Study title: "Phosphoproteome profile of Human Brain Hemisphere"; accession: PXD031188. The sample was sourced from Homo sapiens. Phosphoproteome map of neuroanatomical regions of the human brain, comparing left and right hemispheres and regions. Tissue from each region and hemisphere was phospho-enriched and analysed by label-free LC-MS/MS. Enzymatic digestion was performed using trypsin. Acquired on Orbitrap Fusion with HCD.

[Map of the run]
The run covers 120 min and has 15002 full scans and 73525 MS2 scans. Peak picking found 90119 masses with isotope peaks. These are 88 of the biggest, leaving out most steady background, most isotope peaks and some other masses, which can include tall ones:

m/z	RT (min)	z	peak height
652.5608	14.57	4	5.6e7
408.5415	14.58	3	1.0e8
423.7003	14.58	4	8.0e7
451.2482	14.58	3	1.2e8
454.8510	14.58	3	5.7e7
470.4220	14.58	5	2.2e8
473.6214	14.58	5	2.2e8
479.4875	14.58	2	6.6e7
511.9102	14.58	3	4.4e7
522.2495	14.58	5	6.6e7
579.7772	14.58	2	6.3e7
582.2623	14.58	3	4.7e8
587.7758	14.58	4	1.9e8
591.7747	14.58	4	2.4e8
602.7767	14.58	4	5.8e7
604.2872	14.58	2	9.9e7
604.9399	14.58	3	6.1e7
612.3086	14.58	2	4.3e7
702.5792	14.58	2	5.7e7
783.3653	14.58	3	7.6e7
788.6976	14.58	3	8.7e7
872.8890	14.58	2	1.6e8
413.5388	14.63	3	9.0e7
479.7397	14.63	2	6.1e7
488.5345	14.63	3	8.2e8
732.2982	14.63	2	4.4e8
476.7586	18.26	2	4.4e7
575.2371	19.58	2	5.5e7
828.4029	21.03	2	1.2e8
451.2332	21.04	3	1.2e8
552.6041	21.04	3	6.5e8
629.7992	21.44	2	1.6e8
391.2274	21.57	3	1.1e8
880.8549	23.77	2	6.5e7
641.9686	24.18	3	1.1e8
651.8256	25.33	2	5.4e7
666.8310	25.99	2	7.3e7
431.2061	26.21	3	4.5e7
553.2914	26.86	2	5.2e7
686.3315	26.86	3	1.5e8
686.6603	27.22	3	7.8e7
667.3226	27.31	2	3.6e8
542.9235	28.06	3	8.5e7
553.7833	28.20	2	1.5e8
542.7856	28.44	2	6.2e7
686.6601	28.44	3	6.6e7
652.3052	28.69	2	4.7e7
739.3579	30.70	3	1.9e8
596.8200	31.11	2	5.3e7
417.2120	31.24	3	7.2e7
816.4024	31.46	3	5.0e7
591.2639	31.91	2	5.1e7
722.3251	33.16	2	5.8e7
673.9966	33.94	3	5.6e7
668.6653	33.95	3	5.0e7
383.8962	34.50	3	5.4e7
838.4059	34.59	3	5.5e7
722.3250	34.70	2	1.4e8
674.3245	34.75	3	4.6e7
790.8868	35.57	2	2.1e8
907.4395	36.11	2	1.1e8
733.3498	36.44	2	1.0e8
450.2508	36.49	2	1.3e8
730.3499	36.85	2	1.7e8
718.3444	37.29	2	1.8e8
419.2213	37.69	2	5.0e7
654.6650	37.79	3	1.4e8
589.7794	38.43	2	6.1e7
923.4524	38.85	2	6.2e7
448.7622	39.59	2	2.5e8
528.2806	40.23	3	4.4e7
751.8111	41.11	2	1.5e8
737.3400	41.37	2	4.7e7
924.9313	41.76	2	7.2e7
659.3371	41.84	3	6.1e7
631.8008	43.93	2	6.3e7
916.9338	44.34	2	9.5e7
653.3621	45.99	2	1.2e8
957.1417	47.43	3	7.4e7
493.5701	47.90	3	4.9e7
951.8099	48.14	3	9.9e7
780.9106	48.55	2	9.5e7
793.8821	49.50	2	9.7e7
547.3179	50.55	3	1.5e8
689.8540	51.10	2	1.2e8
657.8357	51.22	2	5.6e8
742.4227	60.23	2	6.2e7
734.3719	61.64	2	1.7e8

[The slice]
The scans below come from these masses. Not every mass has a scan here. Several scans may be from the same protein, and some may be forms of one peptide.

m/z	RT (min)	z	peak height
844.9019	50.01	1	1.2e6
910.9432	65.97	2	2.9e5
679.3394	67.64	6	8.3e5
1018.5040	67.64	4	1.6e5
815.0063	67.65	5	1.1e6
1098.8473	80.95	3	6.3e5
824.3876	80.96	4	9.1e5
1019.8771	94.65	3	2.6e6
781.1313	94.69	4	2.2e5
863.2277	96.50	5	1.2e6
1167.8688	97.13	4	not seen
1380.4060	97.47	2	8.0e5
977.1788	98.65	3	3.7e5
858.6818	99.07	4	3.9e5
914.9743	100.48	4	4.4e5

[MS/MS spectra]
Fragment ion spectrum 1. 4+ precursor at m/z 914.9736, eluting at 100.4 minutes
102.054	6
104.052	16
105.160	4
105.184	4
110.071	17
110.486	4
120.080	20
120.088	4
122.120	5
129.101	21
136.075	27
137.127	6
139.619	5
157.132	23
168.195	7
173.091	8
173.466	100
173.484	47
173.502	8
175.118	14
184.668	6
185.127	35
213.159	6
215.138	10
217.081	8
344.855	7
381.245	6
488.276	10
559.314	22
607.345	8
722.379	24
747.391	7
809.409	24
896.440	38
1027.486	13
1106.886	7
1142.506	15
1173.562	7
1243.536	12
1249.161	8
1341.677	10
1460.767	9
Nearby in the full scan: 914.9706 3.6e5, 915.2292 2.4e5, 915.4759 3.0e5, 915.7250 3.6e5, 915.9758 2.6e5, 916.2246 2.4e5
Ion assignments: y1 +R = 175.12, y4 +EAL = 488.28, y5 +A = 559.31, y6 +Y = 722.38, y7 +S = 809.41, y8 +S = 896.44, y9 +M = 1027.49, y10 +D = 1142.51, b2 +LA = 185.13, b4-H2O = 381.25, b22-H2O^2 = 1249.16, a2 = 157.13, TA internal = 173.09, VL internal = 213.16, LT internal = 215.14, TD internal = 217.08, immonium E = 102.05, immonium M = 104.05, immonium H = 110.07, immonium F = 120.08, immonium Y = 136.08
Ranking: {"LALTTAEFLAYQC[+57.0215]EKHVLVILTDMSSYAEALR": "very likely"}
Protein: V-type proton ATPase subunit B, brain isoform (ATP6V1B2, P21281) (or a close relative)

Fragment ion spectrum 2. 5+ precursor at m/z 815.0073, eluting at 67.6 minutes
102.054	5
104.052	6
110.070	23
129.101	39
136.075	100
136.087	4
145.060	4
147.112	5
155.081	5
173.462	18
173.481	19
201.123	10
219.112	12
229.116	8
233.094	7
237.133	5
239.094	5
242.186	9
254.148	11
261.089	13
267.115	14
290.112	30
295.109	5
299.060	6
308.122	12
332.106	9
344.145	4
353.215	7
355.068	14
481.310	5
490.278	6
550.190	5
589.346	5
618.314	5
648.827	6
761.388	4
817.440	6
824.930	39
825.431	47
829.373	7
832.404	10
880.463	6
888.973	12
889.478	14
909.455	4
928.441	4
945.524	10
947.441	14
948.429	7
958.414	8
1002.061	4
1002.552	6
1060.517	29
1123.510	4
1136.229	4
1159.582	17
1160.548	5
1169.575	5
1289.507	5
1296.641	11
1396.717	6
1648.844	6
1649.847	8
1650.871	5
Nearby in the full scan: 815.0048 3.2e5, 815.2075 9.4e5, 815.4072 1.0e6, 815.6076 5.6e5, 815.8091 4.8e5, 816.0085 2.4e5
Ion assignments: y1 +K = 147.11, y5 = 618.31, y7 +VD = 832.40, y8 +D = 947.44, y9 +I = 1060.52, y10 +V = 1159.58, y11 +H = 1296.64, y11^2 = 648.83, y15 = 1648.84, y15^2 = 824.93, y16^2 +K = 888.97, y17^2 +L = 945.52, y18^2 +I = 1002.06, b2 +GS = 145.06, b3 +Y = 308.12, y1-H2O = 129.10, y16-NH3^2 = 880.46, b3-H2O = 290.11, b5-H2O = 550.19, PG internal = 155.08, EV-CO internal = 201.12, EV internal = 229.12, ME-CO internal = 233.09, VH internal = 237.13, LK internal = 242.19, PGV internal = 254.15, ME internal = 261.09, YM-CO internal = 267.12, YM internal = 295.11, TDD internal = 332.11, VED internal = 344.15, PGVV internal = 353.22, immonium E = 102.05, immonium M = 104.05, immonium H = 110.07, immonium Y = 136.08, y15^2 isotope = 825.43, y16^2 isotope = 889.48, y15 isotope = 1649.85
Ranking: {"GSYMEVEDNRSQVETDDLILKPGVVHVIDVDRGEEK": "very likely"}
Protein: Aquaporin-4 (AQP4, P55087)

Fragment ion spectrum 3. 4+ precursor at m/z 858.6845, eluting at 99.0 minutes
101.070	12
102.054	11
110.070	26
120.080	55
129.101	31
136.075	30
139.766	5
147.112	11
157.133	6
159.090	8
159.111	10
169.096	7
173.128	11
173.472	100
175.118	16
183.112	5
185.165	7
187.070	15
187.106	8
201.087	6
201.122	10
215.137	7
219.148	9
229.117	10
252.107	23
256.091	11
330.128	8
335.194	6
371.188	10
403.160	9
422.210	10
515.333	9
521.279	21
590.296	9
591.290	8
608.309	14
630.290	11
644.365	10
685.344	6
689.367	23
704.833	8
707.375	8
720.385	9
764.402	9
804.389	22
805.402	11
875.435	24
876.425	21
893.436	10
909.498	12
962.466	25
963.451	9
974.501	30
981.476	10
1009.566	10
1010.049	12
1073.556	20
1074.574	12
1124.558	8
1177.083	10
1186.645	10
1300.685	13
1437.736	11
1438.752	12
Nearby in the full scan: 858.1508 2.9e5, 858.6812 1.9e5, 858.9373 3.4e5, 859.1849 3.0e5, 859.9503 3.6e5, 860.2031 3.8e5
Ion assignments: y1 +R = 175.12, y4 +IQV = 515.33, y5 +E = 644.37, y6 +C[+57.0215] = 804.39, y7 +A = 875.44, y8 +V = 974.50, y9 +V = 1073.56, y10 +L = 1186.65, y11 +N = 1300.69, y12 +H = 1437.74, y19^2 = 1177.08, b2 +NH = 252.11, b4 +GL = 422.21, b5 +V = 521.28, b6 +S = 608.31, b7 +V = 707.38, b8 +G = 764.40, b9 +E = 893.44, b14^2 = 704.83, b6-H2O = 590.30, b6-NH3 = 591.29, b7-H2O = 689.37, b9-NH3 = 876.43, b10-H2O = 962.47, b10-NH3 = 963.45, VS-CO internal = 159.11, VS-H2O internal = 169.10, GE internal = 187.07, VS internal = 187.11, EA internal = 201.09, VE-CO internal = 201.12, VE internal = 229.12, EEA internal = 330.13, EIQ internal = 371.19, C[+57.0215]EI internal = 403.16, immonium Q = 101.07, immonium E = 102.05, immonium H = 110.07, immonium F = 120.08, immonium Y = 136.08, y12 isotope = 1438.75
Ranking: {"NHGLVSVGESVEEAFYYIHNLVVAC[+57.0215]EIQVR": "near certain"}
Protein: Alpha-adducin (ADD1, P35611)

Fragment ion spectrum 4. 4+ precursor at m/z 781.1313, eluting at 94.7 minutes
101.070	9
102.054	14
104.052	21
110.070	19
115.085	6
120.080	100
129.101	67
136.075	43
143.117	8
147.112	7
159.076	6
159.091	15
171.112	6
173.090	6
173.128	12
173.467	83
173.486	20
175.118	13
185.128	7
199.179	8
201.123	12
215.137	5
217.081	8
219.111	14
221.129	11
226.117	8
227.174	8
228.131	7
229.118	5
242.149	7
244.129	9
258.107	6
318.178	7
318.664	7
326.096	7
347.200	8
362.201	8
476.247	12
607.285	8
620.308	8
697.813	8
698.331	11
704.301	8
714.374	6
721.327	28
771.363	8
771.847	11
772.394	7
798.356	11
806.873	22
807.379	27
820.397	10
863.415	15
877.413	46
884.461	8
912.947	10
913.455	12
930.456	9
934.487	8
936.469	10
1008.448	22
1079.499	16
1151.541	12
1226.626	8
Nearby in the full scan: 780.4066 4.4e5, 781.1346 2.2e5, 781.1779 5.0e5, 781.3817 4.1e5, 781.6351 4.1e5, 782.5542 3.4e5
Ion assignments: y1 +R = 175.12, y3 +TA = 347.20, y4 +E = 476.25, y5 +M = 607.29, y6 +N = 721.33, y7 +V = 820.40, y8 +G = 877.41, y9 +M = 1008.45, y10 +A = 1079.50, b10 = 1151.54, b12^2 +EN = 697.81, b13^2 +F = 771.36, b14^2 +A = 806.87, b15^2 +I = 863.42, b16^2 +V = 912.95, y6-NH3 = 704.30, b4-H2O^2 = 221.13, b14-NH3^2 = 798.36, TA internal = 173.09, AI internal = 185.13, SE internal = 217.08, FA internal = 219.11, KD internal = 244.13, VFA internal = 318.18, immonium E = 102.05, immonium M = 104.05, immonium F = 120.08, immonium Y = 136.08, b14^2 isotope = 807.38, b16^2 isotope = 913.46
Ranking: {"KSKDVVDYSEENFAIVFAAMGVNMETAR": "near certain"}
Protein: V-type proton ATPase subunit B, brain isoform (ATP6V1B2, P21281)

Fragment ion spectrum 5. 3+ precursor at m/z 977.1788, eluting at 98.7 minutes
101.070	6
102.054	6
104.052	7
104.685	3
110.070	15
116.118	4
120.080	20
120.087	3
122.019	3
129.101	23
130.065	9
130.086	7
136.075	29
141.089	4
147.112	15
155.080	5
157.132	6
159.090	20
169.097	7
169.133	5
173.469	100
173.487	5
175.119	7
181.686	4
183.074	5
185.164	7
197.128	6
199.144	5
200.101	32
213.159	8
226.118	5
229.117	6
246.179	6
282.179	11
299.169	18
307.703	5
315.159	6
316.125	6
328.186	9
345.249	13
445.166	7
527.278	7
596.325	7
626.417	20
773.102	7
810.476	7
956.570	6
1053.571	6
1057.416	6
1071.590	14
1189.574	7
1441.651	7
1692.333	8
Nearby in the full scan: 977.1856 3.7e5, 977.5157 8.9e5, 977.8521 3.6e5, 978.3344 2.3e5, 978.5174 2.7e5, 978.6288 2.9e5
Ion assignments: y1 +K = 147.11, y2 +V = 246.18, y3 +V = 345.25, y6 +PAI = 626.42, y9 +TTQ = 956.57, y10 +D = 1071.59, b2 +AQ = 200.10, b3 +V = 299.17, b5 +ID = 527.28, y1-H2O = 129.10, y1-NH3 = 130.09, b2-NH3 = 183.07, PAI internal = 282.18, VID internal = 328.19, WEE internal = 445.17, immonium Q = 101.07, immonium E = 102.05, immonium Y = 136.08, immonium W = 159.09
Ranking: {"AQVIDLQAEGYWEELLDTTQPAIVVK": "very likely"}
Protein: F-box only protein 2 (FBXO2, Q9UK22)

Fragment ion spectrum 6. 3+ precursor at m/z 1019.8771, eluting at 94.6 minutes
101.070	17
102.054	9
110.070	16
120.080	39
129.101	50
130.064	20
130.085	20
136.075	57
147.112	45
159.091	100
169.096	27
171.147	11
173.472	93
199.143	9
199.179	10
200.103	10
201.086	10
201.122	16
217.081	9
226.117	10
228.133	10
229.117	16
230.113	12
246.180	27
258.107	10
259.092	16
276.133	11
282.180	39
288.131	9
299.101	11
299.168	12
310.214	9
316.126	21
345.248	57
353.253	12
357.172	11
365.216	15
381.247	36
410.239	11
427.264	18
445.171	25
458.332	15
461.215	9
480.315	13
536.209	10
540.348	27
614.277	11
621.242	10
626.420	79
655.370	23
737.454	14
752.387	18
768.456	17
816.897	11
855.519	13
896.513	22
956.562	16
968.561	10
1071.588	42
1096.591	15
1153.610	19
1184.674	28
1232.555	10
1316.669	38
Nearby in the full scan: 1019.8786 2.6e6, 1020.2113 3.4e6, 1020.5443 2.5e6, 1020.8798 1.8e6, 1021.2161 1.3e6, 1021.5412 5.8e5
Relative to scan 5, this peptide measures about 128.09 Da heavier. Recurring here: scan 5's y1, y2, y3, y6, y9 and y10. Shifted by that mass: scan 5's b3 to 427.26 (b4 here), b5 to 655.37 (b6 here).
Ion assignments: y1 +K = 147.11, y2 +V = 246.18, y3 +V = 345.25, y4 +I = 458.33, y6 +PA = 626.42, y8 +TQ = 855.52, y9 +T = 956.56, y10 +D = 1071.59, y11 +L = 1184.67, b4 = 427.26, b5 +I = 540.35, b6 +D = 655.37, b7 +L = 768.46, b8 +Q = 896.51, b10 +AE = 1096.59, b11 +G = 1153.61, b12 +Y = 1316.67, y1-H2O = 129.10, y1-NH3 = 130.09, y7-NH3 = 737.45, b4-NH3 = 410.24, PA internal = 169.10, VV-CO internal = 171.15, VV internal = 199.14, AQ internal = 200.10, AE internal = 201.09, ID-CO internal = 201.12, DT internal = 217.08, QP internal = 226.12, QV internal = 228.13, ID internal = 229.12, TQ internal = 230.11, AEG internal = 258.11, EE internal = 259.09, PAI internal = 282.18, WE-CO internal = 288.13, AQV internal = 299.17, WE internal = 316.13, DLQ internal = 357.17, PAIV internal = 381.25, WEE internal = 445.17, PAIVV internal = 480.32, EGYW internal = 536.21, immonium Q = 101.07, immonium E = 102.05, immonium Y = 136.08, immonium W = 159.09
Ranking: {"KAQVIDLQAEGYWEELLDTTQPAIVVK": "near certain"}
Protein: F-box only protein 2 (FBXO2, Q9UK22)

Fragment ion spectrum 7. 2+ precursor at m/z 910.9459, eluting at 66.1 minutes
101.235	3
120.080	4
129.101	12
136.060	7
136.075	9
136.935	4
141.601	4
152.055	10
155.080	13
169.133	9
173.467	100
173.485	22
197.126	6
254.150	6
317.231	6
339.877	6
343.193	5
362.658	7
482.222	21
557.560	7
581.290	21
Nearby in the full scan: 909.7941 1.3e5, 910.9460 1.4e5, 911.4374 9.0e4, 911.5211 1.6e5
Ion assignments: none made
Ranking: no confident match

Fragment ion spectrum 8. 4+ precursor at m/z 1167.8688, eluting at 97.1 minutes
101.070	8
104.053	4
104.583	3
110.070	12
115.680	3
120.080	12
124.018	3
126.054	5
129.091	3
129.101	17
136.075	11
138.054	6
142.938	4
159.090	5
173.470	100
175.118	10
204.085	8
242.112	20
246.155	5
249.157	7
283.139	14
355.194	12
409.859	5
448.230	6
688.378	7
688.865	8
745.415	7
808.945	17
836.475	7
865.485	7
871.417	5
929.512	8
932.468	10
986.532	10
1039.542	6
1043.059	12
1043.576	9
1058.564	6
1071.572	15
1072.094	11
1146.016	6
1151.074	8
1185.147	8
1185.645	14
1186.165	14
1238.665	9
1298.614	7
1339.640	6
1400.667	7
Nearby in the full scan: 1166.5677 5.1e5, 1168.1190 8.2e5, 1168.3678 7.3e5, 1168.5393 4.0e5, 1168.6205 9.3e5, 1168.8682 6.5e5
Ion assignments: y1 +R = 175.12, y3 +C[+57.0215]I = 448.23, y6 +KFI = 836.48, y10 = 1298.61, b2 +[+42.0106]-AQ = 242.11, b3 +I = 355.19, b11^2 = 688.38, b13^2 +LQ = 808.95, b14^2 +L = 865.49, b15^2 +Q = 929.51, b16^2 +N = 986.53, b20^2 = 1185.15, NPA internal = 283.14, immonium Q = 101.07, immonium M = 104.05, immonium H = 110.07, immonium F = 120.08, b20^2 isotope = 1185.65
Ranking: {"[+42.0106]-AQILPIRFQEHLQLQNLGINPANIGFSTLTMESDKFIC[+57.0215]IR": "very likely"}
Protein: Clathrin heavy chain 1 (CLTC, Q00610)

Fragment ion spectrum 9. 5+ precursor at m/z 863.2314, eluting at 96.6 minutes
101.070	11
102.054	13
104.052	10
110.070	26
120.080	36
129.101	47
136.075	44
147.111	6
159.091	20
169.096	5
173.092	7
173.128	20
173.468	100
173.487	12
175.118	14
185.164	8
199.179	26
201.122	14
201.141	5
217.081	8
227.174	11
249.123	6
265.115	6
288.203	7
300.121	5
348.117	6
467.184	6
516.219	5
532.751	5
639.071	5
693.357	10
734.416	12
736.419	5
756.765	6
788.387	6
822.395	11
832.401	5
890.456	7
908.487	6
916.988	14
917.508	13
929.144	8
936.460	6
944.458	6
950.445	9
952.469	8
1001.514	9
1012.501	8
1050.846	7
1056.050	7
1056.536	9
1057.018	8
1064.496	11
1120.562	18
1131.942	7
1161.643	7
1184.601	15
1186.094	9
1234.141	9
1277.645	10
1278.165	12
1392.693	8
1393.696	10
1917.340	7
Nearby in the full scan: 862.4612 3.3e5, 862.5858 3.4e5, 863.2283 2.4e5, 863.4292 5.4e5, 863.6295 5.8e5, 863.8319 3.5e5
Ion assignments: y1 +R = 175.12, y2 +L = 288.20, y6 = 734.42, y9 +QWL = 1161.64, y15^2 = 916.99, y17^2 +YD = 1056.05, y18^2 +E = 1120.56, y19^2 +K = 1184.60, y20^2 +V = 1234.14, y21^2 +S = 1277.65, y23^2 +TE = 1392.69, b2 +LL = 227.17, b6 = 693.36, b7 +E = 822.40, b8 +Q = 950.45, b9 +N = 1064.50, b9^2 = 532.75, y15-NH3^2 = 908.49, a2 = 199.18, EAHE internal = 467.18, immonium Q = 101.07, immonium E = 102.05, immonium M = 104.05, immonium H = 110.07, immonium Y = 136.08, immonium W = 159.09
Ranking: {"LLEAHEEQNVDSYTESVKEYDSISRLDQWLTTMLLR": "very likely"}
Protein: Alpha-soluble NSF attachment protein (NAPA, P54920)

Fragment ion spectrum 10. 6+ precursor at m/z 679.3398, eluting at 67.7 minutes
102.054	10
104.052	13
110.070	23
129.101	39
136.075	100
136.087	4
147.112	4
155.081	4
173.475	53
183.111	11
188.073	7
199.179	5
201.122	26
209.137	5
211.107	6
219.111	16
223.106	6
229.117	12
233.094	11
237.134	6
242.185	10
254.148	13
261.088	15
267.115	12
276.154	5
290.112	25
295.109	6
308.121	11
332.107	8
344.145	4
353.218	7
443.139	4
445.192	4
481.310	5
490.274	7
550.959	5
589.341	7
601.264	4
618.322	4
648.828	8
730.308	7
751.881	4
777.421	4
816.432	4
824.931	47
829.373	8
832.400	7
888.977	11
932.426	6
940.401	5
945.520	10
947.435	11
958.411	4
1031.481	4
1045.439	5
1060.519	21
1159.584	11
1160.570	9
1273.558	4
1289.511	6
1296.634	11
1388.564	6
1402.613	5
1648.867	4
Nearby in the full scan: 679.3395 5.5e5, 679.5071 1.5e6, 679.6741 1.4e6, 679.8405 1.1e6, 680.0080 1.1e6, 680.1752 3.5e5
Same neutral mass as scan 2, in a different charge state and at about the same time. Shared peaks include scan 2's y9, y10, y11, y11^2, y15, y15^2, y16^2 and y17^2.
Ion assignments: y1 +K = 147.11, y2 +E = 276.15, y5 +RGE = 618.32, y7 +VD = 832.40, y8 +D = 947.44, y9 +I = 1060.52, y10 +V = 1159.58, y11 +H = 1296.63, y11^2 = 648.83, y15 = 1648.87, y15^2 = 824.93, y16^2 +K = 888.98, y17^2 +L = 945.52, y22^3 = 816.43, b3 +GSY = 308.12, y1-H2O = 129.10, y4-NH3 = 445.19, b3-H2O = 290.11, PG internal = 155.08, EV-CO internal = 201.12, VH-CO internal = 209.14, EV-H2O internal = 211.11, EV internal = 229.12, ME-CO internal = 233.09, VH internal = 237.13, LK internal = 242.19, PGV internal = 254.15, ME internal = 261.09, YM-CO internal = 267.12, YM internal = 295.11, TDD internal = 332.11, VED internal = 344.15, PGVV internal = 353.22, PGVVH internal = 490.27, PGVVHV internal = 589.34, immonium E = 102.05, immonium M = 104.05, immonium H = 110.07, immonium Y = 136.08
Ranking: {"GSYMEVEDNRSQVETDDLILKPGVVHVIDVDRGEEK": "very likely"}
Protein: Aquaporin-4 (AQP4, P55087)

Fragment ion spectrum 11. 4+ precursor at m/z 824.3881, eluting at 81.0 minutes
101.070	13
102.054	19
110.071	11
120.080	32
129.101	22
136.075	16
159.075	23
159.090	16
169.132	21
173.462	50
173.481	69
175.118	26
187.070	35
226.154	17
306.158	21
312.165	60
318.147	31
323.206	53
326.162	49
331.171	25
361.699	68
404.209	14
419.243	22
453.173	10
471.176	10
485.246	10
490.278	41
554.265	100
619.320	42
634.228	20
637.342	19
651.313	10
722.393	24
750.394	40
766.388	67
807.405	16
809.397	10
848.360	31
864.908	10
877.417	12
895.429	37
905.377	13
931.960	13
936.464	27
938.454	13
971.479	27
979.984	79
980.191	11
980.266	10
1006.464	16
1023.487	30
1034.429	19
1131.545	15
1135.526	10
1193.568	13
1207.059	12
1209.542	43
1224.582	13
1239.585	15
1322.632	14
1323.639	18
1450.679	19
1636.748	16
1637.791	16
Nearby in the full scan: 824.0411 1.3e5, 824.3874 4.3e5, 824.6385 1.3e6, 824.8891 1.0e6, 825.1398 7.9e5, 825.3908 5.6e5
Ion assignments: y1 +R = 175.12, y2 +M = 306.16, y3 +L = 419.24, y4 +A = 490.28, y5 +E = 619.32, y6 +F = 766.39, y7 +E = 895.43, y8 +Q = 1023.49, y10 +GE = 1209.54, y11 +I = 1322.63, y12 +Q = 1450.68, y13 +W = 1636.75, y16^2 +PPK = 979.98, b3 +SRS = 331.17, b5 +PG = 485.25, b8 +S[+79.9663]PV = 848.36, b9 +G = 905.38, b10 +E = 1034.43, y7-H2O = 877.42, y8-NH3 = 1006.46, y16-NH3^2 = 971.48, b6-H3PO4 = 554.27, b6-H2O = 634.23, b7-H3PO4 = 651.31, b7-H3PO4^2 = 326.16, b8-H3PO4 = 750.39, b9-H3PO4 = 807.41, b9-H3PO4^2 = 404.21, b10-H3PO4 = 936.46, GT internal = 159.08, GE internal = 187.07, PK internal = 226.15, PPK internal = 323.21, PPKWQ internal = 637.34, immonium Q = 101.07, immonium E = 102.05, immonium F = 120.08, immonium W = 159.09, y11 isotope = 1323.64
Ranking: {"SRSPGS[+79.9663]PVGEGTGSPPKWQIGEQEFEALMR": "very likely"}
Protein: Alpha-adducin (ADD1, P35611)

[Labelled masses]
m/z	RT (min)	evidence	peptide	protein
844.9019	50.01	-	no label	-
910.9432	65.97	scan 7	no label	-
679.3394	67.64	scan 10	GSYMEVEDNRSQVETDDLILKPGVVHVIDVDRGEEK	AQP4
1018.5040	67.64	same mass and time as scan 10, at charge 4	GSYMEVEDNRSQVETDDLILKPGVVHVIDVDRGEEK	AQP4
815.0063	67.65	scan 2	GSYMEVEDNRSQVETDDLILKPGVVHVIDVDRGEEK	AQP4
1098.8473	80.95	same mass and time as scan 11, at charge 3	SRSPGS[+79.9663]PVGEGTGSPPKWQIGEQEFEALMR	ADD1
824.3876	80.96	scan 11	SRSPGS[+79.9663]PVGEGTGSPPKWQIGEQEFEALMR	ADD1
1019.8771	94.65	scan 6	KAQVIDLQAEGYWEELLDTTQPAIVVK	FBXO2
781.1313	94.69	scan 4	KSKDVVDYSEENFAIVFAAMGVNMETAR	ATP6V1B2
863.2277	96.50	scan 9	LLEAHEEQNVDSYTESVKEYDSISRLDQWLTTMLLR	NAPA
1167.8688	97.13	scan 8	[+42.0106]-AQILPIRFQEHLQLQNLGINPANIGFSTLTMESDKFIC[+57.0215]IR	CLTC
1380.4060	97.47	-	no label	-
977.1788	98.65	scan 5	AQVIDLQAEGYWEELLDTTQPAIVVK	FBXO2
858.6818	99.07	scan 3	NHGLVSVGESVEEAFYYIHNLVVAC[+57.0215]EIQVR	ADD1
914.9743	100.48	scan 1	LALTTAEFLAYQC[+57.0215]EKHVLVILTDMSSYAEALR	ATP6V1B2 (or a close relative)

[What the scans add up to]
- Scans 1 and 4: 2 peptides of V-type proton ATPase subunit B, brain isoform (ATP6V1B2, P21281). These scans cover residues 215-242 and 277-308 of its 511 residues. 1 of the peptides could also come from a close relative.
- Scans 3 and 11: 2 peptides of Alpha-adducin (ADD1, P35611). These scans cover residues 301-330 and 353-382 of its 737 residues.
- Scans 5 and 6: 2 peptides of F-box only protein 2 (FBXO2, Q9UK22). These scans cover residues 178-204 of its 296 residues.